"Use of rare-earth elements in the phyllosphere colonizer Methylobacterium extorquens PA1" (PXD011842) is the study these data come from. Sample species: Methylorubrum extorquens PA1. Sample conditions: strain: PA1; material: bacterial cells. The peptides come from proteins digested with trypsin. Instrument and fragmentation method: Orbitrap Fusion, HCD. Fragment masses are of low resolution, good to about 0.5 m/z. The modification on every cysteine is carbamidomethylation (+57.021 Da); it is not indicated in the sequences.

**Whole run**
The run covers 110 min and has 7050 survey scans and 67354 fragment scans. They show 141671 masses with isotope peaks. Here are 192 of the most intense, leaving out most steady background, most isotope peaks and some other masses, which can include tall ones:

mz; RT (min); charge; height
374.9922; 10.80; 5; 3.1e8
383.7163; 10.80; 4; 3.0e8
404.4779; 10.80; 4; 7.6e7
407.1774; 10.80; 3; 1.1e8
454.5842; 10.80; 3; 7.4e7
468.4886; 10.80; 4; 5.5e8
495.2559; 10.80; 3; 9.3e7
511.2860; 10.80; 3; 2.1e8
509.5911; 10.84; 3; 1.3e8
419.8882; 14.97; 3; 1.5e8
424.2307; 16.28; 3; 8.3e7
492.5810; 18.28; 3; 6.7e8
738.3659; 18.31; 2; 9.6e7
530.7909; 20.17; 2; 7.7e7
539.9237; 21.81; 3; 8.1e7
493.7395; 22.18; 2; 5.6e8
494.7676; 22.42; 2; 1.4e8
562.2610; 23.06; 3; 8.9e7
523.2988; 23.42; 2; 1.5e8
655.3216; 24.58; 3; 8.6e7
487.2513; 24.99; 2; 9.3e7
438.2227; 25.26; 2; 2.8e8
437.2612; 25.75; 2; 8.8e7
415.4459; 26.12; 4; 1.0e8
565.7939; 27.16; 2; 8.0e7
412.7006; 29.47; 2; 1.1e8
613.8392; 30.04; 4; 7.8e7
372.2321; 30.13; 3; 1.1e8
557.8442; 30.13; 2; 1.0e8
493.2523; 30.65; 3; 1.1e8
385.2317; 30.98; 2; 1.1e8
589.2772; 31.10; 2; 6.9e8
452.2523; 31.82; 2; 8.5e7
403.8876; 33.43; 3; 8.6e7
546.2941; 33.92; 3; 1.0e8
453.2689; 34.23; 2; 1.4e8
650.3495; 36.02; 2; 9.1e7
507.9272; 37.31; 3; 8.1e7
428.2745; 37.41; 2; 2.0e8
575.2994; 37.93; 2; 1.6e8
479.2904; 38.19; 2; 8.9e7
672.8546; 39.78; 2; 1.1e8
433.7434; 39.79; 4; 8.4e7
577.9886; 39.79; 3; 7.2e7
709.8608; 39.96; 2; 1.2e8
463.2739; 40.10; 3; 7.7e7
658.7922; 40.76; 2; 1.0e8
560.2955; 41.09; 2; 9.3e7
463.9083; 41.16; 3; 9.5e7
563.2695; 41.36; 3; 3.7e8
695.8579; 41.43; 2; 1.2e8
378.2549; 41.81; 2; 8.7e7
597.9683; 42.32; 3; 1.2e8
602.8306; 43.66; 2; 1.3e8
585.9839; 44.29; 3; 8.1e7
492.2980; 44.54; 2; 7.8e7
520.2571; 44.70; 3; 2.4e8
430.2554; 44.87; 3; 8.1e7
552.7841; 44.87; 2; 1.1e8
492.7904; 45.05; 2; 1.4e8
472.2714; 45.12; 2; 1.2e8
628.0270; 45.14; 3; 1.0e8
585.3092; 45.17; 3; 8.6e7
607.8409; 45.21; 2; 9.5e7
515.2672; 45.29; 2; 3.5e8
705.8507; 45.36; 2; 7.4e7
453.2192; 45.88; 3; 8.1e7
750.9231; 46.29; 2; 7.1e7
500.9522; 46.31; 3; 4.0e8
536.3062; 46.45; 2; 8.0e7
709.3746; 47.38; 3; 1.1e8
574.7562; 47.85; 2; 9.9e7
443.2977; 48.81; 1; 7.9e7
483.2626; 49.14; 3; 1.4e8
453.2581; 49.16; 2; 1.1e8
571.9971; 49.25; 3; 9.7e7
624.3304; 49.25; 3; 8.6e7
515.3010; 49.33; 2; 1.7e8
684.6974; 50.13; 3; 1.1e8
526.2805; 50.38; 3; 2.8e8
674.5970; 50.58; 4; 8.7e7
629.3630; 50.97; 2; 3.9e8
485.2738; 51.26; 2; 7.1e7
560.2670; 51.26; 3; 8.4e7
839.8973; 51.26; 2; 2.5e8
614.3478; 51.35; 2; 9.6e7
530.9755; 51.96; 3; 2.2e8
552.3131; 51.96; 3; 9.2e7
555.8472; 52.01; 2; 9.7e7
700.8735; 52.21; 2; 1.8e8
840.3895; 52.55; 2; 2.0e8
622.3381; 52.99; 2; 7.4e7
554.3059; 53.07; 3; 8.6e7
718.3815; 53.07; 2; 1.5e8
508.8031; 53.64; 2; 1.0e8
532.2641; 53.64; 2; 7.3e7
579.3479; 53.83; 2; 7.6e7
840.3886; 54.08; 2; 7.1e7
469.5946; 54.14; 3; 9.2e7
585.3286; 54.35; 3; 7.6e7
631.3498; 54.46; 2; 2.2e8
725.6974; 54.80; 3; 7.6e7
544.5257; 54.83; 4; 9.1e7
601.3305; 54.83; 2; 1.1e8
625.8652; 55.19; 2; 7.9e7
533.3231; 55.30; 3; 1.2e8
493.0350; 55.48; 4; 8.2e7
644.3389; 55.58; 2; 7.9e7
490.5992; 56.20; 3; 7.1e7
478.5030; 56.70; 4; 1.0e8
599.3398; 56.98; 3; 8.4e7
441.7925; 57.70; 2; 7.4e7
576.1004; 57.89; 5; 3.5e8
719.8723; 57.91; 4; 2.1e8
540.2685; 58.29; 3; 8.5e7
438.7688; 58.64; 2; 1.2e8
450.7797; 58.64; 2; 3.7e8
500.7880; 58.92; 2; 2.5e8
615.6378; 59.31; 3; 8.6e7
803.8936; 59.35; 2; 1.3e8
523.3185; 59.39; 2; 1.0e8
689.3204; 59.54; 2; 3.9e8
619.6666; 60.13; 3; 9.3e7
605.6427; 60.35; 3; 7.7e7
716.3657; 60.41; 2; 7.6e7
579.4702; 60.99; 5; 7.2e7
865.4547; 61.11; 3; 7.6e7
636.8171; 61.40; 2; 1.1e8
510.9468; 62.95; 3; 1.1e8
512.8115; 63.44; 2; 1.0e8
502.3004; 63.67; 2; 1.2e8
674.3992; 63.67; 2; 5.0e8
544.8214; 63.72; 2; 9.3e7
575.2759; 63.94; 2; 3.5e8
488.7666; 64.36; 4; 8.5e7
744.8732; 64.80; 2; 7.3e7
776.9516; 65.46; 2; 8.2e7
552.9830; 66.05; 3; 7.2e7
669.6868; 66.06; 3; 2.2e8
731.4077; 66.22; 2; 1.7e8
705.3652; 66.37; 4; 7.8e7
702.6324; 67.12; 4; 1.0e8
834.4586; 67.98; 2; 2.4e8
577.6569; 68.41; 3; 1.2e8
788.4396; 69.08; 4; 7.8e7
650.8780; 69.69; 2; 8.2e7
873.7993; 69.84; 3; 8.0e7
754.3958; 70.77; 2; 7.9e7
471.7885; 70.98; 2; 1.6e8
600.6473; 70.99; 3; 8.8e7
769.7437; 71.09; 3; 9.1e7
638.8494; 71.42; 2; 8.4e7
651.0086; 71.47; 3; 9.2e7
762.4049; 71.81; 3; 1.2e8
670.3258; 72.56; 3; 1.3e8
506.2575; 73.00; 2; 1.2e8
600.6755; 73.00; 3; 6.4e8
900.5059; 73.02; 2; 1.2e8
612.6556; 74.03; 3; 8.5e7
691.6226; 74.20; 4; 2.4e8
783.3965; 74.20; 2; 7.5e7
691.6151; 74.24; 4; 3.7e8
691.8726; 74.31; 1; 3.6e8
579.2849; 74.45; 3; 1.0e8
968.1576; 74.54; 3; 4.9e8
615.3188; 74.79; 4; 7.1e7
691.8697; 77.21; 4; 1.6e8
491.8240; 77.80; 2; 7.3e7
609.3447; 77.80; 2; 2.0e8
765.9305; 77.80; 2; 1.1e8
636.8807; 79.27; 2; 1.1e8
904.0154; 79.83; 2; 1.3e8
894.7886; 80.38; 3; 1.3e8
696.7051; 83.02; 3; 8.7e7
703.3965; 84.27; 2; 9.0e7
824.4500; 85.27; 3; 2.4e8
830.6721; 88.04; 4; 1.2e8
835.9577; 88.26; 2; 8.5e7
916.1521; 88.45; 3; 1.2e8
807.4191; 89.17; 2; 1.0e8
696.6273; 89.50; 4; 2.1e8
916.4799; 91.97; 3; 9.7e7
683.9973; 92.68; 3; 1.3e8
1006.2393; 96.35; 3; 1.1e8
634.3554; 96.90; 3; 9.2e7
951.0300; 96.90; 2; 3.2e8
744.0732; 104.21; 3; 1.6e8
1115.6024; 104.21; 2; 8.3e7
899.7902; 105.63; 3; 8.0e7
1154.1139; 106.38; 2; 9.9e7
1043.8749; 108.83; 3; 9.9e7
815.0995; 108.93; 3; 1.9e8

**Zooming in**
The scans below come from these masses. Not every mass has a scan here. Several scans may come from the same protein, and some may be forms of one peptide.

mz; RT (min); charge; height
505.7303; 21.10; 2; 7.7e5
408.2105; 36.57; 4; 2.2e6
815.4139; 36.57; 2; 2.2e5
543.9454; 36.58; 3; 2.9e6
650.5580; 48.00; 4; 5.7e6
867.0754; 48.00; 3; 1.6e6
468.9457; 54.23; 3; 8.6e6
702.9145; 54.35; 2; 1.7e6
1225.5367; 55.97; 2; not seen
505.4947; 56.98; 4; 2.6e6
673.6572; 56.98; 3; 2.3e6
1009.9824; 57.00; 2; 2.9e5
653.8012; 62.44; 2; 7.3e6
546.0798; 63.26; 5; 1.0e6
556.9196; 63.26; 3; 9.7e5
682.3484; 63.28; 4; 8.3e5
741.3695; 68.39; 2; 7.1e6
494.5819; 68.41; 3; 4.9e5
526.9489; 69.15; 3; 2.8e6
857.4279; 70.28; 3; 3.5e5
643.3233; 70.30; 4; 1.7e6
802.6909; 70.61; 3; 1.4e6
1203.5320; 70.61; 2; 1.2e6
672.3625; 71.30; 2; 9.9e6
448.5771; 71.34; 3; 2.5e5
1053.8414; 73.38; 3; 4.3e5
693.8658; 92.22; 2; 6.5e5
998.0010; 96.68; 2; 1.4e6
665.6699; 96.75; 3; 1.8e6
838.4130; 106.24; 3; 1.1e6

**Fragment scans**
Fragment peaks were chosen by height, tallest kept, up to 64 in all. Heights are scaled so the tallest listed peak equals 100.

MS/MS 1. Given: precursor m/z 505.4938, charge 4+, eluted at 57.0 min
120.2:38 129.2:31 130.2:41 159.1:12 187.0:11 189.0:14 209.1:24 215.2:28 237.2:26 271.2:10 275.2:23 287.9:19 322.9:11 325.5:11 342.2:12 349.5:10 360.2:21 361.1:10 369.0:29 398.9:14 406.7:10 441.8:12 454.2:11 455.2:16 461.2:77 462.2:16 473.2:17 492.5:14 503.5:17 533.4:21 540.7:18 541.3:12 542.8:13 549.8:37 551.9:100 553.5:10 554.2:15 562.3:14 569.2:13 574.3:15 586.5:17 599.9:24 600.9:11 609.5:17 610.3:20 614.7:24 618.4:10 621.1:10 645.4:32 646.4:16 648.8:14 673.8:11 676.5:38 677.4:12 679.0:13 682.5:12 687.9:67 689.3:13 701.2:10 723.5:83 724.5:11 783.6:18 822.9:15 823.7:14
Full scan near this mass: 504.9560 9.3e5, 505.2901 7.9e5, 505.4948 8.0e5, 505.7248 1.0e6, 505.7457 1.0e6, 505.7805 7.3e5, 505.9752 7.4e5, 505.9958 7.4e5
Possible sequences:
* HVSDDATRESFEAIWGAK, probability 99%
Protein: Formate dehydrogenase subunit alpha (BK022_05315, A0A1S1P3A3, Methylorubrum extorquens)
Identified fragments: {"275.2": "y(3)+", "461.2": "y(4)+", "574.3": "y(5)+", "645.4": "y(6)+", "569.2": "y(10)++", "237.2": "b(2)+", "554.2": "b(5)+", "441.8": "b(8)++", "549.8": "b(10)++", "687.9": "b(12)++", "723.5": "b(13)++", "129.2": "y(1)-H2O+", "209.1": "a(2)+", "120.2": "imm(F)", "159.1": "imm(W)", "462.2": "y(4)+ isotope", "646.4": "y(6)+ isotope"}

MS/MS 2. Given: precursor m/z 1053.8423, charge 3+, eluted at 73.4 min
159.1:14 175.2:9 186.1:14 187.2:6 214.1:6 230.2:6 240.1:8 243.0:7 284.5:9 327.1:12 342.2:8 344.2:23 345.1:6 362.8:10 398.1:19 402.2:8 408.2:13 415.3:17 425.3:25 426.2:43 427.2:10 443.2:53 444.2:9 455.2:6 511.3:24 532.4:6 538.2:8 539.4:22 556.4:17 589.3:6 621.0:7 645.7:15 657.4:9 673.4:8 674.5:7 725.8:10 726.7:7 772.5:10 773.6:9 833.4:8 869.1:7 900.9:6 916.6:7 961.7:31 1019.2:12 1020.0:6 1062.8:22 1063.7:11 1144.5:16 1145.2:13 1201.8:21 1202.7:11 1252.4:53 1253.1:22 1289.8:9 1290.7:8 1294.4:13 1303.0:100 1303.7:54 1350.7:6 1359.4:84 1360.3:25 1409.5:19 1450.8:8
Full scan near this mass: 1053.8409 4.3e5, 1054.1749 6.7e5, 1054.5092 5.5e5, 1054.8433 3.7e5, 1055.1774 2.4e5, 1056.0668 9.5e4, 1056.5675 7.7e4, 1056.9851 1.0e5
Possible sequences:
* TGANVITTDYSDWATNCPEYKVTAVQVR, probability 99%
Protein: Formate dehydrogenase subunit alpha (BK022_05315, A0A1S1P3A3, Methylorubrum extorquens)
Identified fragments: {"175.2": "y(1)+", "402.2": "y(3)+", "673.4": "y(6)+", "772.5": "y(7)+", "532.4": "y(9)++", "1289.8": "y(11)+", "645.7": "y(11)++", "833.4": "y(14)++", "961.7": "y(16)++", "1019.2": "y(17)++", "1062.8": "y(18)++", "1144.5": "y(19)++", "1201.8": "y(20)++", "1252.4": "y(21)++", "1303.0": "y(22)++", "1359.4": "y(23)++", "230.2": "b(3)+", "344.2": "b(4)+", "443.2": "b(5)+", "556.4": "b(6)+", "657.4": "b(7)+", "327.1": "b(4)-NH3+", "425.3": "b(5)-H2O+", "426.2": "b(5)-NH3+", "538.2": "b(6)-H2O+", "539.4": "b(6)-NH3+", "415.3": "a(5)+", "427.2": "b(5)-NH3+ isotope", "444.2": "b(5)+ isotope", "1290.7": "y(11)+ isotope"}

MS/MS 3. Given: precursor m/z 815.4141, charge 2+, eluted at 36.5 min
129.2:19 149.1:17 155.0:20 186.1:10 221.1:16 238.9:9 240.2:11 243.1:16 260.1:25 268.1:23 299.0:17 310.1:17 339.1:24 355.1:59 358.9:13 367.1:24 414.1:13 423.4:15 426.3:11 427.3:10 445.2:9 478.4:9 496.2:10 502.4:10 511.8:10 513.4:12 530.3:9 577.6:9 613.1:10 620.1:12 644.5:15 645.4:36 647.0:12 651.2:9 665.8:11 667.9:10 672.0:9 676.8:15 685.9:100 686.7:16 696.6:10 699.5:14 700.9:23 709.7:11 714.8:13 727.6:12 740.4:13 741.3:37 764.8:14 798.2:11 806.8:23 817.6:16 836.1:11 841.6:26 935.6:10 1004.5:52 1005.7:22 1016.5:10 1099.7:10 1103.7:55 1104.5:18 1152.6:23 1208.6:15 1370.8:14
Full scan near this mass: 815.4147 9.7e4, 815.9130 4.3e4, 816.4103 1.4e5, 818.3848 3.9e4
Possible sequences:
* MQPGIVYTTFHHAK, probability 99%
Protein: Formate dehydrogenase subunit alpha (BK022_05315, A0A1S1P3A3, Methylorubrum extorquens)
Identified fragments: {"355.1": "y(3)+", "740.4": "y(6)+", "841.6": "y(7)+", "1004.5": "y(8)+", "1103.7": "y(9)+", "1370.8": "y(12)+", "685.9": "y(12)++", "260.1": "b(2)+", "414.1": "b(4)+", "243.1": "b(2)-NH3+", "339.1": "b(3)-H2O+", "1005.7": "y(8)+ isotope", "1104.5": "y(9)+ isotope"}

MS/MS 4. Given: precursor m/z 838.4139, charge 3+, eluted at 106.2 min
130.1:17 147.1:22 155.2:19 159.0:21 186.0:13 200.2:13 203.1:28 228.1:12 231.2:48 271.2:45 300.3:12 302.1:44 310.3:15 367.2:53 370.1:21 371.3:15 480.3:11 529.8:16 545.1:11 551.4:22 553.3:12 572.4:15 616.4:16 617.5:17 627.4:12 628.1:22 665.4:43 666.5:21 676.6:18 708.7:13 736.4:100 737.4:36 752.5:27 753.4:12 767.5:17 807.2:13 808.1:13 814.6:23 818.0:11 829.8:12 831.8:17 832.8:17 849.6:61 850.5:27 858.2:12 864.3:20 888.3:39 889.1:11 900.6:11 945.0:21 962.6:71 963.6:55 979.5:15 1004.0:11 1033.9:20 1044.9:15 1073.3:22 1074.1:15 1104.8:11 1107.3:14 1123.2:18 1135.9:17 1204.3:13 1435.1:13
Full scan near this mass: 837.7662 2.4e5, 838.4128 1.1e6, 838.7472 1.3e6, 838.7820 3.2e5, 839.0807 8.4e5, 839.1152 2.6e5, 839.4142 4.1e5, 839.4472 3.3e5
Possible sequences:
* VMAPMGGYGDWEGTVLLANALGYK, probability 99%
Protein: Formate dehydrogenase subunit alpha (BK022_05315, A0A1S1P3A3, Methylorubrum extorquens)
Identified fragments: {"147.1": "y(1)+", "310.3": "y(2)+", "367.2": "y(3)+", "480.3": "y(4)+", "551.4": "y(5)+", "665.4": "y(6)+", "736.4": "y(7)+", "849.6": "y(8)+", "962.6": "y(9)+", "231.2": "b(2)+", "302.1": "b(3)+", "864.3": "b(9)+", "979.5": "b(10)+", "676.6": "b(13)++", "130.1": "y(1)-NH3+", "767.5": "b(15)-H2O++", "203.1": "a(2)+", "616.4": "a(7)+", "666.5": "y(6)+ isotope", "737.4": "y(7)+ isotope", "850.5": "y(8)+ isotope", "963.6": "y(9)+ isotope"}

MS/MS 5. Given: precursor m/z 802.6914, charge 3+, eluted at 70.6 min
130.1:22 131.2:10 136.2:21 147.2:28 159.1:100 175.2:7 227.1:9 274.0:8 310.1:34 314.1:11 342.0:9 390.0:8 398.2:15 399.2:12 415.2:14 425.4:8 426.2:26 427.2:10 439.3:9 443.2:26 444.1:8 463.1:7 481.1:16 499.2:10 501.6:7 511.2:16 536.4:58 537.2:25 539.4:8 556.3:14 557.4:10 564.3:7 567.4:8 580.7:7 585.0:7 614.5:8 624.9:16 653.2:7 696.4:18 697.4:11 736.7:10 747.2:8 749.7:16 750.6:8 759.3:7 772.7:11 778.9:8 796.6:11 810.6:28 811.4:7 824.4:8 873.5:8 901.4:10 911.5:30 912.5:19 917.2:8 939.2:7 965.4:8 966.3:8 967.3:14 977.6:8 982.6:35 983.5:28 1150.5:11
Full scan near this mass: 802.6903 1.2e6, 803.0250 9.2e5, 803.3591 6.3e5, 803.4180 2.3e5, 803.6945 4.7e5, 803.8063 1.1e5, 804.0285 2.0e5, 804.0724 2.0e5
Relative to scan 2, the neutral mass is about 753.45 Da lighter. Recurring here: that scan's b(5)+ and b(6)+. Shifted by that mass, divided by the ion's charge: that scan's y(11)+ to 536.4 (y(4)+ here), y(16)++ to 585.0 (y(9)++ here).
Possible sequences:
* TGANVITTDYSDWATNCPEYK, probability 99%
Protein: Formate dehydrogenase subunit alpha (BK022_05315, A0A1S1P3A3, Methylorubrum extorquens)
Identified fragments: {"147.2": "y(1)+", "310.1": "y(2)+", "439.3": "y(3)+", "536.4": "y(4)+", "696.4": "y(5)+", "911.5": "y(7)+", "585.0": "y(9)++", "443.2": "b(5)+", "556.3": "b(6)+", "873.5": "b(9)+", "130.1": "y(1)-NH3+", "965.4": "y(8)-NH3+", "1150.5": "y(9)-H2O+", "425.4": "b(5)-H2O+", "426.2": "b(5)-NH3+", "539.4": "b(6)-NH3+", "982.6": "y(8)+ or y(16)++", "136.2": "imm(Y)", "427.2": "b(5)-NH3+ isotope", "444.1": "b(5)+ isotope", "537.2": "y(4)+ isotope", "912.5": "y(7)+ isotope"}

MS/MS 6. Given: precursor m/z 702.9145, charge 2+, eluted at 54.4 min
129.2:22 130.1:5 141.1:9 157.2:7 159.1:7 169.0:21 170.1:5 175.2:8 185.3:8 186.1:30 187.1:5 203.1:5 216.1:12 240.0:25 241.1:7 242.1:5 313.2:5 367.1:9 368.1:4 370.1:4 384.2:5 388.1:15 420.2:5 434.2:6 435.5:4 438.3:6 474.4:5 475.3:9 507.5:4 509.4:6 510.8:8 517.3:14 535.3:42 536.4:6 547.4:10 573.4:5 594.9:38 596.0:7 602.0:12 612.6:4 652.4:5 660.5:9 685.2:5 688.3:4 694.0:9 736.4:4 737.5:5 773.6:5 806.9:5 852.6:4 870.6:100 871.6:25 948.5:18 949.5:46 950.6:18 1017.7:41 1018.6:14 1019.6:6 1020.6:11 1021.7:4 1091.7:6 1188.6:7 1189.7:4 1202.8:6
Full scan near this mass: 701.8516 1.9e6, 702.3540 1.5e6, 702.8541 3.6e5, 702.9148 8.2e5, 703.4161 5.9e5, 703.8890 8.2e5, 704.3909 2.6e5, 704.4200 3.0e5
Possible sequences:
* TTGKFPLILTTGR, probability 99%
Protein: Formate dehydrogenase subunit alpha (BK022_05315, A0A1S1P3A3, Methylorubrum extorquens)
Identified fragments: {"434.2": "y(4)+", "547.4": "y(5)+", "660.5": "y(6)+", "773.6": "y(7)+", "870.6": "y(8)+", "1017.7": "y(9)+", "509.4": "y(9)++", "573.4": "y(10)++", "602.0": "y(11)++", "652.4": "y(12)++", "203.1": "b(2)+", "388.1": "b(4)+", "535.3": "b(5)+", "157.2": "y(1)-H2O+", "852.6": "y(8)-H2O+", "185.3": "b(2)-H2O+", "517.3": "b(5)-H2O+", "507.5": "a(5)+", "175.2": "y(1)+ or a(2)+", "694.0": "parent-H2O++", "536.4": "b(5)+ isotope", "871.6": "y(8)+ isotope", "1018.6": "y(9)+ isotope"}

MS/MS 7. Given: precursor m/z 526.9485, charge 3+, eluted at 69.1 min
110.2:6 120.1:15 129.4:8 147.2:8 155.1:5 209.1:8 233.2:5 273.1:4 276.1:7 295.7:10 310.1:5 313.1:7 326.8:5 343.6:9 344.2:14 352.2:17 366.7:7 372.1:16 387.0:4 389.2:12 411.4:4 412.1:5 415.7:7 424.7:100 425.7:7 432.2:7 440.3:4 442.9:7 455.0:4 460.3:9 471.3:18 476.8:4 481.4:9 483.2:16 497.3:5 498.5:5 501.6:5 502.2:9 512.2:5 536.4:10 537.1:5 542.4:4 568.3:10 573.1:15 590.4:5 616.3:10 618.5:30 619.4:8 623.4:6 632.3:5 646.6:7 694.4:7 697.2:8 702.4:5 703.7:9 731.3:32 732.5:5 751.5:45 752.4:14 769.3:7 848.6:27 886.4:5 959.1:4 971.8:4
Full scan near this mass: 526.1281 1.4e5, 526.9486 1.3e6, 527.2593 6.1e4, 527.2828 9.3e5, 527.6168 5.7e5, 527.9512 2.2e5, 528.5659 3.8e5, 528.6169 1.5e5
Possible sequences:
* YAHVFLPGASFLEK, probability 99%
Protein: Formate dehydrogenase subunit alpha (BK022_05315, A0A1S1P3A3, Methylorubrum extorquens)
Identified fragments: {"147.2": "y(1)+", "276.1": "y(2)+", "389.2": "y(3)+", "536.4": "y(4)+", "623.4": "y(5)+", "694.4": "y(6)+", "751.5": "y(7)+", "848.6": "y(8)+", "424.7": "y(8)++", "481.4": "y(9)++", "372.1": "b(3)+", "471.3": "b(4)+", "618.5": "b(5)+", "731.3": "b(6)+", "344.2": "a(3)+", "110.2": "imm(H)", "120.1": "imm(F)", "619.4": "b(5)+ isotope", "732.5": "b(6)+ isotope", "752.4": "y(7)+ isotope"}

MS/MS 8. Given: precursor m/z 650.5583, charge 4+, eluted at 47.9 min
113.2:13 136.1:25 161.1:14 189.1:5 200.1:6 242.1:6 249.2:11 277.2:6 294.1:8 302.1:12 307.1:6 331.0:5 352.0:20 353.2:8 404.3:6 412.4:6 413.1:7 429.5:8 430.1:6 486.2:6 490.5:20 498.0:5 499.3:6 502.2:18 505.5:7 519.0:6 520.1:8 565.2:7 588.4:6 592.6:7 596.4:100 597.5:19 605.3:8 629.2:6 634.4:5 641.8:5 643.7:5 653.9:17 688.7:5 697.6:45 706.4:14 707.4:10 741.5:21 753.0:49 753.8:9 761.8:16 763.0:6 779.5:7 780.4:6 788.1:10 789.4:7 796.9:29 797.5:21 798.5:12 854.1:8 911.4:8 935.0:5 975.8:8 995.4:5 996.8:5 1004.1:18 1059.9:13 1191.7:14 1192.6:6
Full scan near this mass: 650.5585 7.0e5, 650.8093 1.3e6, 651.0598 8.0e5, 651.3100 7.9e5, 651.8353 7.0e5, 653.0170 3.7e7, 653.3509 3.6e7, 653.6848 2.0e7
Possible sequences:
* GMYIQGEDIAQSDPDTHHVTSGLK, probability 99%
Protein: Formate dehydrogenase subunit alpha (BK022_05315, A0A1S1P3A3, Methylorubrum extorquens)
Identified fragments: {"404.3": "y(4)+", "505.5": "y(5)+", "741.5": "y(7)+", "490.5": "y(9)++", "1191.7": "y(11)+", "596.4": "y(11)++", "653.9": "y(12)++", "697.6": "y(13)++", "796.9": "y(15)++", "911.4": "y(17)++", "975.8": "y(18)++", "1004.1": "y(19)++", "189.1": "b(2)+", "352.0": "b(3)+", "779.5": "b(7)+", "788.1": "y(15)-H2O++", "161.1": "a(2)+", "761.8": "y(14)++ or b(21)+++", "136.1": "imm(Y)", "1192.6": "y(11)+ isotope"}

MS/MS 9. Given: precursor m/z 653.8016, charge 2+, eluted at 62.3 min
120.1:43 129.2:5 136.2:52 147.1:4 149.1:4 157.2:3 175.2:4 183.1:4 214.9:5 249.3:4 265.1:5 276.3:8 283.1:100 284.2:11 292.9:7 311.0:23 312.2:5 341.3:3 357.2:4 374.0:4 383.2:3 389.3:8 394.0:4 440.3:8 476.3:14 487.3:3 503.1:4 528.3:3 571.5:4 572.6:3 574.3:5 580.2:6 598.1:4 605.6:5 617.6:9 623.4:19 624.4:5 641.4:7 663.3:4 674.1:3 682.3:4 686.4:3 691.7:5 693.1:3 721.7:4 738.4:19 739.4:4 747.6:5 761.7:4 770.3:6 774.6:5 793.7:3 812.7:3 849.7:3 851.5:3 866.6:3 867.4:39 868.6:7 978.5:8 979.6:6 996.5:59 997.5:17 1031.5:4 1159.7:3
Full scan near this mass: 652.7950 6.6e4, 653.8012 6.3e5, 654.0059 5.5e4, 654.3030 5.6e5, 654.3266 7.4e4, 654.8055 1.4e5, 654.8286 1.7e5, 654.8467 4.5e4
Possible sequences:
* FYEEDFSLTR, probability 99%
Protein: Formate dehydrogenase subunit alpha (BK022_05315, A0A1S1P3A3, Methylorubrum extorquens)
Identified fragments: {"175.2": "y(1)+", "276.3": "y(2)+", "389.3": "y(3)+", "476.3": "y(4)+", "623.4": "y(5)+", "738.4": "y(6)+", "867.4": "y(7)+", "996.5": "y(8)+", "1159.7": "y(9)+", "311.0": "b(2)+", "440.3": "b(3)+", "1031.5": "b(8)+", "157.2": "y(1)-H2O+", "978.5": "y(8)-H2O+", "283.1": "a(2)+", "136.2": "imm(Y)", "624.4": "y(5)+ isotope", "739.4": "y(6)+ isotope", "868.6": "y(7)+ isotope", "997.5": "y(8)+ isotope"}

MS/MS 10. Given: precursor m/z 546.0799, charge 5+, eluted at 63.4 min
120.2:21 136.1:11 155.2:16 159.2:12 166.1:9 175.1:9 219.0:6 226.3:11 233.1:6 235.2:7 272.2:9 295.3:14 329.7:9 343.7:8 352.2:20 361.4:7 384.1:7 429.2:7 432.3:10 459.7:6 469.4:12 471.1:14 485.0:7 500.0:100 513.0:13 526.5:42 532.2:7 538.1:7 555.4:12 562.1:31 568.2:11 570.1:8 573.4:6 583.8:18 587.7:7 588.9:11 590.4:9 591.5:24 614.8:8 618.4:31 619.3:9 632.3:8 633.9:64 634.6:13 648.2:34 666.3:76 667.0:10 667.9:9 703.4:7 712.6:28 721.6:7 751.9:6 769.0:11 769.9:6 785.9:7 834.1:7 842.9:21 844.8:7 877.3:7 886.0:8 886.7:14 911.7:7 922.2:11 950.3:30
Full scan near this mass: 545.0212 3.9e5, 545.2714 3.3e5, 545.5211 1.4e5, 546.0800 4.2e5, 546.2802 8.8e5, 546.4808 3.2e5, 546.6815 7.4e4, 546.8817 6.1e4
Possible sequences:
* YAHVFLPGASFLEKDGTFTNAERR, probability 99%
Protein: Formate dehydrogenase subunit alpha (BK022_05315, A0A1S1P3A3, Methylorubrum extorquens)
Identified fragments: {"175.1": "y(1)+", "166.1": "y(2)++", "526.5": "y(9)++", "583.8": "y(10)++", "648.2": "y(11)++", "712.6": "y(12)++", "769.0": "y(13)++", "842.9": "y(14)++", "562.1": "y(14)+++", "886.0": "y(15)++", "614.8": "y(16)+++", "950.3": "y(17)++", "633.9": "y(17)+++", "666.3": "y(18)+++", "785.9": "y(21)+++", "235.2": "b(2)+", "471.1": "b(4)+", "618.4": "b(5)+", "590.4": "a(5)+", "120.2": "imm(F)", "136.1": "imm(Y)", "619.3": "b(5)+ isotope"}

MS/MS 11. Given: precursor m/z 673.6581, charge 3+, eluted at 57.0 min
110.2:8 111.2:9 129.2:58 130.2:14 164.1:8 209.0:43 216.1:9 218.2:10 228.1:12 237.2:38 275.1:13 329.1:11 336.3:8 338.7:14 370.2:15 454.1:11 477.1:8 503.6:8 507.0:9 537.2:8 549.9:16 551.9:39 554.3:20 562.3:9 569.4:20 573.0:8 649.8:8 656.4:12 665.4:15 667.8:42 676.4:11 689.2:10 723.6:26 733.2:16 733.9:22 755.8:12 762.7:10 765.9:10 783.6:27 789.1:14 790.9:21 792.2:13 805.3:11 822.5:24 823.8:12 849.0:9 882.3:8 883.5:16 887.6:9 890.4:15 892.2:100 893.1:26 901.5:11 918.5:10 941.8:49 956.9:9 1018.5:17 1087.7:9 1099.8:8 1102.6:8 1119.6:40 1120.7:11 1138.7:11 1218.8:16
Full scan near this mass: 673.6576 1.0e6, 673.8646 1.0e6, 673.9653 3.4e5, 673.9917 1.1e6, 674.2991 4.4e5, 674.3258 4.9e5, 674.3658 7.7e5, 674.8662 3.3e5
Same neutral mass as scan 1, in a different charge state and at about the same time. Shared peaks include that scan's b(2)+, b(5)+, b(10)++, b(13)++, y(3)+ and y(10)++.
Possible sequences:
* HVSDDATRESFEAIWGAK, probability 99%
Protein: Formate dehydrogenase subunit alpha (BK022_05315, A0A1S1P3A3, Methylorubrum extorquens)
Identified fragments: {"218.2": "y(2)+", "275.1": "y(3)+", "569.4": "y(10)++", "790.9": "y(14)++", "892.2": "y(16)++", "941.8": "y(17)++", "237.2": "b(2)+", "554.3": "b(5)+", "882.3": "b(8)+", "549.9": "b(10)++", "723.6": "b(13)++", "901.5": "b(16)++", "129.2": "y(1)-H2O+", "209.0": "a(2)+", "667.8": "parent-H2O+++"}

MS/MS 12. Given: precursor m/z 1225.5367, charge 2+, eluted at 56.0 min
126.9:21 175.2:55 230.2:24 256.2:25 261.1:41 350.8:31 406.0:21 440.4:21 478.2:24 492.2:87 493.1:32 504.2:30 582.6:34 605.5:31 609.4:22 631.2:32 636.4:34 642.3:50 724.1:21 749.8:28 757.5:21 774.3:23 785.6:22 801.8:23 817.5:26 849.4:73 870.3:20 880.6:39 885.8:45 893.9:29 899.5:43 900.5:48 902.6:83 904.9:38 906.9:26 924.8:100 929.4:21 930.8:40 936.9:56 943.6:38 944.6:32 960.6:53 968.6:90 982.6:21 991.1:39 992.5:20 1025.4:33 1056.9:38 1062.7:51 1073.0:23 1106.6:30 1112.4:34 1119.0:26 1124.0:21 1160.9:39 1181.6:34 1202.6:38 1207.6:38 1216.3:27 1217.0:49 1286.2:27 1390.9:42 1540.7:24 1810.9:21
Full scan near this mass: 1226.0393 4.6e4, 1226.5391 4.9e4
Possible sequences:
* GQNNVQGSCDMGSFPHELPGYR, probability 90%
Protein: Formate dehydrogenase subunit alpha (BK022_05315, A0A1S1P3A3, Methylorubrum extorquens)
Identified fragments: {"175.2": "y(1)+", "492.2": "y(4)+", "605.5": "y(5)+", "968.6": "y(8)+", "1202.6": "y(10)+", "1390.9": "y(12)+", "785.6": "b(8)+", "1124.0": "y(20)-H2O++", "757.5": "a(8)+", "1217.0": "parent-H2O++", "493.1": "y(4)+ isotope"}

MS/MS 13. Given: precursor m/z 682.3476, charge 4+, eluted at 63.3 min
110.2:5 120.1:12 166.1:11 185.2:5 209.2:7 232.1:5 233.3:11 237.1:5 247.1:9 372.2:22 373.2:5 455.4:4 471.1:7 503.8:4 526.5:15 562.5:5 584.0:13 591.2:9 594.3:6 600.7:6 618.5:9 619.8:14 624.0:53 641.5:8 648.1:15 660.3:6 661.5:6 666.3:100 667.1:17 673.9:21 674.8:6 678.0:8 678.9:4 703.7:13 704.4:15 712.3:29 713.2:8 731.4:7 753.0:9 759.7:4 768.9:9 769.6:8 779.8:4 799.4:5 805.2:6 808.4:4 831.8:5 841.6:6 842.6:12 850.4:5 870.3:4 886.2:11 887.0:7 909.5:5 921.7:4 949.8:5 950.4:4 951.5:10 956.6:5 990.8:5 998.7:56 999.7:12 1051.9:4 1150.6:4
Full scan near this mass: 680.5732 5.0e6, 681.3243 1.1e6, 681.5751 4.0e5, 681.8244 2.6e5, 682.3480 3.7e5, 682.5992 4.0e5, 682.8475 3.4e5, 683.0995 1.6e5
Same neutral mass as scan 10, in a different charge state and at about the same time. Shared peaks include scan 10's y(9)++, y(10)++, y(11)++, y(12)++, y(13)++, y(14)++, y(15)++ and y(18)+++.
Possible sequences:
* YAHVFLPGASFLEKDGTFTNAERR, probability 99%
Protein: Formate dehydrogenase subunit alpha (BK022_05315, A0A1S1P3A3, Methylorubrum extorquens)
Identified fragments: {"166.1": "y(2)++", "526.5": "y(9)++", "584.0": "y(10)++", "648.1": "y(11)++", "712.3": "y(12)++", "768.9": "y(13)++", "842.6": "y(14)++", "886.2": "y(15)++", "591.2": "y(15)+++", "921.7": "y(16)++", "998.7": "y(18)++", "666.3": "y(18)+++", "753.0": "y(20)+++", "372.2": "b(3)+", "471.1": "b(4)+", "618.5": "b(5)+", "731.4": "b(6)+", "956.6": "b(9)+", "678.0": "parent-H2O++++", "110.2": "imm(H)", "120.1": "imm(F)", "373.2": "b(3)+ isotope"}

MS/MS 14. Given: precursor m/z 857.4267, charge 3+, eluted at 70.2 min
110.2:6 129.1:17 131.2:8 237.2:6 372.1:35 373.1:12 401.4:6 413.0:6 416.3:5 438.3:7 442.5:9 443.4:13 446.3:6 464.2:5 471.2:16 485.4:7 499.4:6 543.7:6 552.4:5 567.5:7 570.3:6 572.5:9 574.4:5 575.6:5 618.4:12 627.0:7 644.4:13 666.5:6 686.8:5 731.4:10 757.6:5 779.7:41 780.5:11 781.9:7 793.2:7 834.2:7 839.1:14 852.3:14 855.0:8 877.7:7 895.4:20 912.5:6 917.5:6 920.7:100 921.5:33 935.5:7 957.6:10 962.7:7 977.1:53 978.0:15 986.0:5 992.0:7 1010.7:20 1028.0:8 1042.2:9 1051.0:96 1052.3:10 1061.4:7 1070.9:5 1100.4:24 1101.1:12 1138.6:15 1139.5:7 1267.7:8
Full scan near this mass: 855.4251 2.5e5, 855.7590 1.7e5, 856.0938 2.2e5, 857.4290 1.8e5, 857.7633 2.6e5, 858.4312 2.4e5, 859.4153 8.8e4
Against scan 13, this peptide measures about 156.10 Da lighter. Recurring here: that scan's b(3)+, b(4)+, b(5)+ and b(6)+. Shifted by that mass, divided by the ion's charge: scan 13's y(18)++ to 920.7 (y(17)++ here).
Possible sequences:
* YAHVFLPGASFLEKDGTFTNAER, probability 90%
Protein: Formate dehydrogenase subunit alpha (BK022_05315, A0A1S1P3A3, Methylorubrum extorquens)
Identified fragments: {"895.4": "y(8)+", "1010.7": "y(9)+", "1138.6": "y(10)+", "1267.7": "y(11)+", "920.7": "y(17)++", "977.1": "y(18)++", "1051.0": "y(19)++", "1100.4": "y(20)++", "779.7": "y(21)+++", "372.1": "b(3)+", "471.2": "b(4)+", "618.4": "b(5)+", "731.4": "b(6)+", "443.4": "b(8)++", "917.5": "b(17)++", "110.2": "imm(H)", "373.1": "b(3)+ isotope", "1139.5": "y(10)+ isotope"}

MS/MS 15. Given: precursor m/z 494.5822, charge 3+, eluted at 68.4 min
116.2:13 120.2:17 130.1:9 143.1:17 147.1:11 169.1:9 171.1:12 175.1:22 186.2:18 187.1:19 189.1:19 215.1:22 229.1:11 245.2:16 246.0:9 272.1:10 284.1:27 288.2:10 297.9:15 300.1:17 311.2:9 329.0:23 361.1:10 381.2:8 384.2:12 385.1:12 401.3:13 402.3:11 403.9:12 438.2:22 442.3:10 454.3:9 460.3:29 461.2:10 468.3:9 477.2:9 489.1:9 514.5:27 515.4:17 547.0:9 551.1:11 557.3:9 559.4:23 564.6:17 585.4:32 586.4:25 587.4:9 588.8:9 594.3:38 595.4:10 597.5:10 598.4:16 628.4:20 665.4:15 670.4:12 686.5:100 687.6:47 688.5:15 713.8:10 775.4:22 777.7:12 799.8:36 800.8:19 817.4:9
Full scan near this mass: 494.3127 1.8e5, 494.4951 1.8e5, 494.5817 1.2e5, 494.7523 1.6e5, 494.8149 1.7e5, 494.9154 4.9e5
Possible sequences:
* ITNMLDEAVGGSFK, probability 99%
Protein: Formate dehydrogenase subunit alpha (BK022_05315, A0A1S1P3A3, Methylorubrum extorquens)
Identified fragments: {"147.1": "y(1)+", "381.2": "y(3)+", "438.2": "y(4)+", "594.3": "y(6)+", "665.4": "y(7)+", "215.1": "b(2)+", "460.3": "b(4)+", "817.4": "b(7)+", "130.1": "y(1)-NH3+", "311.2": "b(3)-H2O+", "187.1": "a(2)+", "461.2": "b(4)+ isotope", "595.4": "y(6)+ isotope"}

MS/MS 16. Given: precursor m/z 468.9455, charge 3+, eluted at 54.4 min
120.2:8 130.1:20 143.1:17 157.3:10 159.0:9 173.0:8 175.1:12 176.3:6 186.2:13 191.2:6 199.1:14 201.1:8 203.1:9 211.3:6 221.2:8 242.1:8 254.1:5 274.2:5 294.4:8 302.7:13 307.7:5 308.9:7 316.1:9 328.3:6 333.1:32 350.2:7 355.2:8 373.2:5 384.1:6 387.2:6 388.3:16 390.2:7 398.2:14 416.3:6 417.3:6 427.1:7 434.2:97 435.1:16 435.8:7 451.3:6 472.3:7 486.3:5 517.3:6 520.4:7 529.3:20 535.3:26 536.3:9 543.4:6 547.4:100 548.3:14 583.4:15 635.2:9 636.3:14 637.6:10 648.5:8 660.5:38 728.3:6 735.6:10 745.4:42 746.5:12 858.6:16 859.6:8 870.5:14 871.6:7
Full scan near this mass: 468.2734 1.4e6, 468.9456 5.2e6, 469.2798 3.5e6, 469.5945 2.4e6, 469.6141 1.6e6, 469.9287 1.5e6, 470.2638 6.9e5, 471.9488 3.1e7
Same neutral mass as scan 6, in a different charge state and at about the same time. The peaks in common include scan 6's b(2)+, b(4)+, b(5)+, y(4)+, y(5)+, y(6)+ and y(8)+.
Possible sequences:
* TTGKFPLILTTGR, probability 99%
Protein: Formate dehydrogenase subunit alpha (BK022_05315, A0A1S1P3A3, Methylorubrum extorquens)
Identified fragments: {"175.1": "y(1)+", "333.1": "y(3)+", "434.2": "y(4)+", "547.4": "y(5)+", "274.2": "y(5)++", "660.5": "y(6)+", "870.5": "y(8)+", "435.8": "y(8)++", "203.1": "b(2)+", "388.3": "b(4)+", "535.3": "b(5)+", "745.4": "b(7)+", "373.2": "b(7)++", "858.6": "b(8)+", "486.3": "b(9)++", "416.3": "y(4)-H2O+", "529.3": "y(5)-H2O+", "242.1": "b(3)-H2O+", "517.3": "b(5)-H2O+", "307.7": "b(6)-H2O++", "120.2": "imm(F)", "435.1": "y(4)+ isotope", "536.3": "b(5)+ isotope", "548.3": "y(5)+ isotope", "746.5": "b(7)+ isotope", "859.6": "b(8)+ isotope", "871.6": "y(8)+ isotope"}

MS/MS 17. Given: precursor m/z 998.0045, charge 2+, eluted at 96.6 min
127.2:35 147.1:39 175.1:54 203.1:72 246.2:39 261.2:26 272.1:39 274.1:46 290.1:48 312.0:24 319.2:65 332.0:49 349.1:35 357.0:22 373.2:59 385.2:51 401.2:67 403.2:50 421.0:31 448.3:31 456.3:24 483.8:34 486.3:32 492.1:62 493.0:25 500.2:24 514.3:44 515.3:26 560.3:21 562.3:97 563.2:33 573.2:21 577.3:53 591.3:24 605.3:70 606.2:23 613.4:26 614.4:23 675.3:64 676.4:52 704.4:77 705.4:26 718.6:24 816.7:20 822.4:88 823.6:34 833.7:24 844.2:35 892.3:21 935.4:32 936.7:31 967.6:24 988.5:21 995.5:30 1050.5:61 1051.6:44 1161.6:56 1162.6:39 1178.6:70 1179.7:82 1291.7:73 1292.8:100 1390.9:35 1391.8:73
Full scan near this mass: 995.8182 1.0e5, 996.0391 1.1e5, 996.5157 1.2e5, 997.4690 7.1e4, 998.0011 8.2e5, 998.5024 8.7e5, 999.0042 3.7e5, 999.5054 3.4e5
Possible sequences:
* AMECIVIQDLFLNETAK, probability 99%
Protein: Formate dehydrogenase subunit alpha (BK022_05315, A0A1S1P3A3, Methylorubrum extorquens)
Identified fragments: {"147.1": "y(1)+", "319.2": "y(3)+", "448.3": "y(4)+", "562.3": "y(5)+", "675.3": "y(6)+", "822.4": "y(7)+", "935.4": "y(8)+", "1050.5": "y(9)+", "1178.6": "y(10)+", "1291.7": "y(11)+", "1390.9": "y(12)+", "203.1": "b(2)+", "332.0": "b(3)+", "492.1": "b(4)+", "605.3": "b(5)+", "704.4": "b(6)+", "175.1": "a(2)+", "493.0": "b(4)+ isotope", "563.2": "y(5)+ isotope", "606.2": "b(5)+ isotope", "705.4": "b(6)+ isotope", "1051.6": "y(9)+ isotope"}

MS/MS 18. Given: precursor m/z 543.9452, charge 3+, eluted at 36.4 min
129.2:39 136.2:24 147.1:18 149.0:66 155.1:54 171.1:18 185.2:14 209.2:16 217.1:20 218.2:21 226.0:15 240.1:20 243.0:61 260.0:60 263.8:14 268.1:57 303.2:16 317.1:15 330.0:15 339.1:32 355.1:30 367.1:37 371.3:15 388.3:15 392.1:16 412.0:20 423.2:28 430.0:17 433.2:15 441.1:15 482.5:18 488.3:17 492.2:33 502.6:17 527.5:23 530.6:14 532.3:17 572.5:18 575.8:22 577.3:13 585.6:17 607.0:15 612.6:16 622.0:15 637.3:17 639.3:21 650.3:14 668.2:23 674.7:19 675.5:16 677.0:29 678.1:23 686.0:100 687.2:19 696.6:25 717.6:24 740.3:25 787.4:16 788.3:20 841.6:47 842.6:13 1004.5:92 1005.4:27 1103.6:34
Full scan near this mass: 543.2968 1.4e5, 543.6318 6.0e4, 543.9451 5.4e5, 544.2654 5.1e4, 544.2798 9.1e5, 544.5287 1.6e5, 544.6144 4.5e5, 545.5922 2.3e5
Same neutral mass as scan 3, at another charge and at about the same time. Recurring here: that scan's b(2)+, y(3)+, y(6)+, y(7)+, y(8)+, y(9)+ and y(12)++.
Possible sequences:
* MQPGIVYTTFHHAK, probability 99%
Protein: Formate dehydrogenase subunit alpha (BK022_05315, A0A1S1P3A3, Methylorubrum extorquens)
Identified fragments: {"147.1": "y(1)+", "218.2": "y(2)+", "355.1": "y(3)+", "492.2": "y(4)+", "639.3": "y(5)+", "740.3": "y(6)+", "841.6": "y(7)+", "1004.5": "y(8)+", "502.6": "y(8)++", "1103.6": "y(9)+", "637.3": "y(11)++", "686.0": "y(12)++", "260.0": "b(2)+", "129.2": "y(1)-H2O+", "243.0": "b(2)-NH3+", "339.1": "b(3)-H2O+", "136.2": "imm(Y)", "842.6": "y(7)+ isotope", "1005.4": "y(8)+ isotope"}

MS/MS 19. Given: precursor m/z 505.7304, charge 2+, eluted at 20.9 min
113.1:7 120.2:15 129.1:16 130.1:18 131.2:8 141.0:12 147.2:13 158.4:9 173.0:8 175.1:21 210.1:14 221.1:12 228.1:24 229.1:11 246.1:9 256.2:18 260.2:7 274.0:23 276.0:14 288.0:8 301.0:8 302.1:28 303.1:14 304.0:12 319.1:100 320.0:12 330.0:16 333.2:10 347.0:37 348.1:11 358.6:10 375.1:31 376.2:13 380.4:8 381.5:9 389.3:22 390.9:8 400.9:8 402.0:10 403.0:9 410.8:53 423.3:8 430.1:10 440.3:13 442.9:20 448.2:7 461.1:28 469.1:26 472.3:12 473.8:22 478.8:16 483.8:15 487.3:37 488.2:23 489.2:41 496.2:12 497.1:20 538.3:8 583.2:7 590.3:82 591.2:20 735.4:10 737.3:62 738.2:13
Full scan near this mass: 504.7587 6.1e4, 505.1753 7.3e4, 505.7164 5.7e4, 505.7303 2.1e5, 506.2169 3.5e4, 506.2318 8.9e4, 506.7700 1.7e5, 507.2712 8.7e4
Possible sequences:
* DGTFTNAER, probability 99%
Protein: Formate dehydrogenase subunit alpha (BK022_05315, A0A1S1P3A3, Methylorubrum extorquens)
Identified fragments: {"175.1": "y(1)+", "375.1": "y(3)+", "489.2": "y(4)+", "590.3": "y(5)+", "737.3": "y(6)+", "448.2": "y(8)++", "173.0": "b(2)+", "274.0": "b(3)+", "410.8": "y(7)-H2O++", "246.1": "a(3)+", "120.2": "imm(F)", "591.2": "y(5)+ isotope", "738.2": "y(6)+ isotope"}

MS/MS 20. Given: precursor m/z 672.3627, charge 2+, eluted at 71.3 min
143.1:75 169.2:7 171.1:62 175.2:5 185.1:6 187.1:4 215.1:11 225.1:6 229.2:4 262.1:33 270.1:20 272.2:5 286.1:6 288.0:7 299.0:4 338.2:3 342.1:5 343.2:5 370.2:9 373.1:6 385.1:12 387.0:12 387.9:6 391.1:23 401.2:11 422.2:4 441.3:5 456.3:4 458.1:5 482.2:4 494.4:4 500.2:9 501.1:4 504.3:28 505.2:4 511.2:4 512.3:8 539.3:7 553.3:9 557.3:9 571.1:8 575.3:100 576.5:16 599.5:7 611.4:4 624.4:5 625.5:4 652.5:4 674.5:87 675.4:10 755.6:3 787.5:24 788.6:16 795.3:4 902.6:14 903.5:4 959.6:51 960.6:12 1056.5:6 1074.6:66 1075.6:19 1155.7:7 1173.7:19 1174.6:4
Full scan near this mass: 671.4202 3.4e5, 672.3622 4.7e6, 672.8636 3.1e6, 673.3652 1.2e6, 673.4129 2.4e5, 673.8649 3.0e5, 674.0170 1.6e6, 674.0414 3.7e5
Possible sequences:
* GIVDGDLVALESR, probability 99%
Protein: Formate dehydrogenase subunit alpha (BK022_05315, A0A1S1P3A3, Methylorubrum extorquens)
Identified fragments: {"175.2": "y(1)+", "262.1": "y(2)+", "391.1": "y(3)+", "504.3": "y(4)+", "575.3": "y(5)+", "674.5": "y(6)+", "787.5": "y(7)+", "902.6": "y(8)+", "959.6": "y(9)+", "1074.6": "y(10)+", "1173.7": "y(11)+", "171.1": "b(2)+", "270.1": "b(3)+", "385.1": "b(4)+", "557.3": "b(6)+", "373.1": "y(3)-H2O+", "1056.5": "y(10)-H2O+", "1155.7": "y(11)-H2O+", "539.3": "b(6)-H2O+", "143.1": "a(2)+", "505.2": "y(4)+ isotope", "675.4": "y(6)+ isotope", "903.5": "y(8)+ isotope", "960.6": "y(9)+ isotope", "1075.6": "y(10)+ isotope", "1174.6": "y(11)+ isotope"}

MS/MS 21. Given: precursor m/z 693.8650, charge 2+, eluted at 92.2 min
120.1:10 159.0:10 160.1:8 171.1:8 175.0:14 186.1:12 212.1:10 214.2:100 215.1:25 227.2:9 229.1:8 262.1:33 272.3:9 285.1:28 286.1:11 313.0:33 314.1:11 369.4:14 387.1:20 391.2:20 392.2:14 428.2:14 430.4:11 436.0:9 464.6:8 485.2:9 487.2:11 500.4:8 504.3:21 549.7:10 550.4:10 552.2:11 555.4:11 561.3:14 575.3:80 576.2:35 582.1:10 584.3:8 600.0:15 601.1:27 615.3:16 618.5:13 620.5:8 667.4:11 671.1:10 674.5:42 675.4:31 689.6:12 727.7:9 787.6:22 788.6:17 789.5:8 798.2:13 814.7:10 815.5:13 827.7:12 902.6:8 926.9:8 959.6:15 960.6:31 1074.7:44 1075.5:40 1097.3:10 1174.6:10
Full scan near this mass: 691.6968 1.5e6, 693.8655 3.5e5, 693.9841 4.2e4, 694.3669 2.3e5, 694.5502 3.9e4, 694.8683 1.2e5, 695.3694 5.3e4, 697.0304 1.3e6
Compared with scan 20, the neutral mass is about 43.00 Da heavier. Shared peaks include that scan's y(3)+, y(4)+, y(5)+, y(6)+, y(7)+, y(8)+, y(9)+ and y(10)+. Shifted by that mass: that scan's b(2)+ to 214.2, b(3)+ to 313.0, b(4)+ to 428.2.
Possible sequences:
* (carb)-GIVDGDLVALESR, probability 90%
Protein: Formate dehydrogenase subunit alpha (BK022_05315, A0A1S1P3A3, Methylorubrum extorquens)
Identified fragments: {"175.0": "y(1)+", "262.1": "y(2)+", "391.2": "y(3)+", "504.3": "y(4)+", "575.3": "y(5)+", "674.5": "y(6)+", "787.6": "y(7)+", "902.6": "y(8)+", "959.6": "y(9)+", "1074.7": "y(10)+", "214.2": "b(2)+", "313.0": "b(3)+", "428.2": "b(4)+", "485.2": "b(5)+", "487.2": "y(4)-NH3+", "582.1": "b(6)-H2O+", "186.1": "a(2)+", "285.1": "a(3)+", "576.2": "y(5)+ isotope"}

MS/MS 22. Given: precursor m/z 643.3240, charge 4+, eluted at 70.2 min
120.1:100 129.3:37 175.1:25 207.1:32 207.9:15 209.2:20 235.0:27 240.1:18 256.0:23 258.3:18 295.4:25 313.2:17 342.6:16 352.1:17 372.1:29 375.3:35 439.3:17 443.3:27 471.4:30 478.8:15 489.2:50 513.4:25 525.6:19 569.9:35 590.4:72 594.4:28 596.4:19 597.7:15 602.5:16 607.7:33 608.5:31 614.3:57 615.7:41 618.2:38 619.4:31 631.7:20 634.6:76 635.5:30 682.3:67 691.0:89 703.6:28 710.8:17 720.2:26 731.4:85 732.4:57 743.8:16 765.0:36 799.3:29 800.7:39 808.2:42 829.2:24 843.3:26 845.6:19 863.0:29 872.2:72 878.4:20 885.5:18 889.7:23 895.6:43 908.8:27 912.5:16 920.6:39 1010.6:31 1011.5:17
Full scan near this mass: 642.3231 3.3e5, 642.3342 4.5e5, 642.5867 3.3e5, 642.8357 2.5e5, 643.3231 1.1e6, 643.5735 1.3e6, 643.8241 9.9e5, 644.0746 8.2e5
Same neutral mass as scan 14, at another charge and at about the same time. Recurring here: that scan's b(3)+, b(5)+, b(6)+, y(8)+, y(9)+ and y(17)++.
Possible sequences:
* YAHVFLPGASFLEKDGTFTNAER, probability 99%
Protein: Formate dehydrogenase subunit alpha (BK022_05315, A0A1S1P3A3, Methylorubrum extorquens)
Identified fragments: {"175.1": "y(1)+", "375.3": "y(3)+", "489.2": "y(4)+", "590.4": "y(5)+", "895.6": "y(8)+", "1010.6": "y(9)+", "569.9": "y(10)++", "634.6": "y(11)++", "691.0": "y(12)++", "808.2": "y(14)++", "872.2": "y(16)++", "920.6": "y(17)++", "614.3": "y(17)+++", "235.0": "b(2)+", "372.1": "b(3)+", "618.2": "b(5)+", "731.4": "b(6)+", "885.5": "b(8)+", "478.8": "b(9)++", "878.4": "y(8)-NH3+", "207.1": "a(2)+", "443.3": "b(8)++ or a(4)+", "471.4": "b(4)+ or y(4)-H2O+", "120.1": "imm(F)", "1011.5": "y(9)+ isotope"}

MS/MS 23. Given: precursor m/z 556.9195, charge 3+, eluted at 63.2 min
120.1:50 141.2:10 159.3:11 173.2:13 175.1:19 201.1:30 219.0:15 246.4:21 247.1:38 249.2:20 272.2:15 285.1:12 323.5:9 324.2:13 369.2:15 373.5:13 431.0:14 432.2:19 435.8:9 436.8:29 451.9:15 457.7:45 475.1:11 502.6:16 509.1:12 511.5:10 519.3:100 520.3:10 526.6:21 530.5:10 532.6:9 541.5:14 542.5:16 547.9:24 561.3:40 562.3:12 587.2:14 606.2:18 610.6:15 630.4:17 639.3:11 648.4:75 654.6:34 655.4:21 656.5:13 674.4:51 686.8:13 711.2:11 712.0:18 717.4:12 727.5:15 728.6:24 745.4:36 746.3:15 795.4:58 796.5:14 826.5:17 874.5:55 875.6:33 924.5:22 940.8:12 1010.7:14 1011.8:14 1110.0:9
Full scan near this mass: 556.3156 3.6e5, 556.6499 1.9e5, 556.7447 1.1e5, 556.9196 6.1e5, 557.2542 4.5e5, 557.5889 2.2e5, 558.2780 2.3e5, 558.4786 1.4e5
Possible sequences:
* ERCDLAEFESWAR, probability 99%
Protein: Formate dehydrogenase subunit alpha (BK022_05315, A0A1S1P3A3, Methylorubrum extorquens)
Identified fragments: {"175.1": "y(1)+", "432.2": "y(3)+", "519.3": "y(4)+", "648.4": "y(5)+", "795.4": "y(6)+", "924.5": "y(7)+", "561.3": "b(4)+", "674.4": "b(5)+", "745.4": "b(6)+", "373.5": "b(6)++", "874.5": "b(7)+", "511.5": "b(8)++", "120.1": "imm(F)", "159.3": "imm(W)", "520.3": "y(4)+ isotope", "562.3": "b(4)+ isotope", "746.3": "b(6)+ isotope", "796.5": "y(6)+ isotope", "875.6": "b(7)+ isotope"}

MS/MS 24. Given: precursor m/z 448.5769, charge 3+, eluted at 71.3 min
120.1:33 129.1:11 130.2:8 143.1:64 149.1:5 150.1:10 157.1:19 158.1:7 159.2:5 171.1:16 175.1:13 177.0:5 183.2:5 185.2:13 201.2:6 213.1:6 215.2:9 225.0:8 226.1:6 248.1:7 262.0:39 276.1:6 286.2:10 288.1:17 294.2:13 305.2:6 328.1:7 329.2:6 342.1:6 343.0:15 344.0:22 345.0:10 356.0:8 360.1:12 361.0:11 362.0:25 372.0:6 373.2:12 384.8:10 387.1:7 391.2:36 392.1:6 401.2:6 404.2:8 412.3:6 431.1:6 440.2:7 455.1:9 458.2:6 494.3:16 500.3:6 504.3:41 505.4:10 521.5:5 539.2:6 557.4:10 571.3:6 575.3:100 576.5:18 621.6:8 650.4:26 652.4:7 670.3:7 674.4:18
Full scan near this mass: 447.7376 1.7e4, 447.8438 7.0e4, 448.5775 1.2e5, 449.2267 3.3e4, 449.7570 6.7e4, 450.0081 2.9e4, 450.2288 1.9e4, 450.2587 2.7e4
Same neutral mass as scan 20, at another charge and at about the same time. Recurring here: that scan's b(2)+, y(1)+, y(2)+, y(3)+, y(4)+, y(5)+ and y(6)+.
Possible sequences:
* GIVDGDLVALESR, probability 99%
Protein: Formate dehydrogenase subunit alpha (BK022_05315, A0A1S1P3A3, Methylorubrum extorquens)
Identified fragments: {"175.1": "y(1)+", "262.0": "y(2)+", "391.2": "y(3)+", "504.3": "y(4)+", "575.3": "y(5)+", "288.1": "y(5)++", "674.4": "y(6)+", "171.1": "b(2)+", "670.3": "b(7)+", "157.1": "y(1)-H2O+", "373.2": "y(3)-H2O+", "652.4": "b(7)-H2O+", "143.1": "a(2)+", "392.1": "y(3)+ isotope", "505.4": "y(4)+ isotope", "576.5": "y(5)+ isotope"}

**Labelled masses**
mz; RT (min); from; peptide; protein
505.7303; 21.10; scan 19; DGTFTNAER; Formate dehydrogenase subunit alpha (A0A1S1P3A3)
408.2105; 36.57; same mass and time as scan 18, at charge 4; MQPGIVYTTFHHAK; Formate dehydrogenase subunit alpha (A0A1S1P3A3)
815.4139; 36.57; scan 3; MQPGIVYTTFHHAK; Formate dehydrogenase subunit alpha (A0A1S1P3A3)
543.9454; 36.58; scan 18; MQPGIVYTTFHHAK; Formate dehydrogenase subunit alpha (A0A1S1P3A3)
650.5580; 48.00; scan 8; GMYIQGEDIAQSDPDTHHVTSGLK; Formate dehydrogenase subunit alpha (A0A1S1P3A3)
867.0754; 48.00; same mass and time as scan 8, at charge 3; GMYIQGEDIAQSDPDTHHVTSGLK; Formate dehydrogenase subunit alpha (A0A1S1P3A3)
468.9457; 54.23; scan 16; TTGKFPLILTTGR; Formate dehydrogenase subunit alpha (A0A1S1P3A3)
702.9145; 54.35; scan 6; TTGKFPLILTTGR; Formate dehydrogenase subunit alpha (A0A1S1P3A3)
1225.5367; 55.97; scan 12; GQNNVQGSCDMGSFPHELPGYR; Formate dehydrogenase subunit alpha (A0A1S1P3A3)
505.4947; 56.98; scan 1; HVSDDATRESFEAIWGAK; Formate dehydrogenase subunit alpha (A0A1S1P3A3)
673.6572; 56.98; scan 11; HVSDDATRESFEAIWGAK; Formate dehydrogenase subunit alpha (A0A1S1P3A3)
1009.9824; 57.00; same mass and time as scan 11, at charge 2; HVSDDATRESFEAIWGAK; Formate dehydrogenase subunit alpha (A0A1S1P3A3)
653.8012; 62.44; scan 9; FYEEDFSLTR; Formate dehydrogenase subunit alpha (A0A1S1P3A3)
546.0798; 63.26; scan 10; YAHVFLPGASFLEKDGTFTNAERR; Formate dehydrogenase subunit alpha (A0A1S1P3A3)
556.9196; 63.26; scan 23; ERCDLAEFESWAR; Formate dehydrogenase subunit alpha (A0A1S1P3A3)
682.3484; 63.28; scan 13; YAHVFLPGASFLEKDGTFTNAERR; Formate dehydrogenase subunit alpha (A0A1S1P3A3)
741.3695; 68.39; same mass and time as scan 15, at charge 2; ITNMLDEAVGGSFK; Formate dehydrogenase subunit alpha (A0A1S1P3A3)
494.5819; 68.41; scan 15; ITNMLDEAVGGSFK; Formate dehydrogenase subunit alpha (A0A1S1P3A3)
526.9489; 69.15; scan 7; YAHVFLPGASFLEK; Formate dehydrogenase subunit alpha (A0A1S1P3A3)
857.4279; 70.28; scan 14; YAHVFLPGASFLEKDGTFTNAER; Formate dehydrogenase subunit alpha (A0A1S1P3A3)
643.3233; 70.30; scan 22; YAHVFLPGASFLEKDGTFTNAER; Formate dehydrogenase subunit alpha (A0A1S1P3A3)
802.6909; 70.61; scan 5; TGANVITTDYSDWATNCPEYK; Formate dehydrogenase subunit alpha (A0A1S1P3A3)
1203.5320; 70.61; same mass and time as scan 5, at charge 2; TGANVITTDYSDWATNCPEYK; Formate dehydrogenase subunit alpha (A0A1S1P3A3)
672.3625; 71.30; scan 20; GIVDGDLVALESR; Formate dehydrogenase subunit alpha (A0A1S1P3A3)
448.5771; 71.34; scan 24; GIVDGDLVALESR; Formate dehydrogenase subunit alpha (A0A1S1P3A3)
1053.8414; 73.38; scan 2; TGANVITTDYSDWATNCPEYKVTAVQVR; Formate dehydrogenase subunit alpha (A0A1S1P3A3)
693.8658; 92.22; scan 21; (carb)-GIVDGDLVALESR; Formate dehydrogenase subunit alpha (A0A1S1P3A3)
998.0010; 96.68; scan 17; AMECIVIQDLFLNETAK; Formate dehydrogenase subunit alpha (A0A1S1P3A3)
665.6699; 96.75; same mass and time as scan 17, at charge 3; AMECIVIQDLFLNETAK; Formate dehydrogenase subunit alpha (A0A1S1P3A3)
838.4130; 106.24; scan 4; VMAPMGGYGDWEGTVLLANALGYK; Formate dehydrogenase subunit alpha (A0A1S1P3A3)

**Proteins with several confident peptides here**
- Scans 1, 2, 3, 4, 5, 6, 7, 8, 9, 10, 11, 12, 13, 14, 15, 16, 17, 18, 19, 20, 21, 22, 23 and 24: 17 peptides of Formate dehydrogenase subunit alpha (BK022_05315, A0A1S1P3A3, Methylorubrum extorquens). These scans cover residues 488-500, 579-618, 627-705, 712-735, 808-820, 856-868, 882-923 and 935-944 of its 950 residues.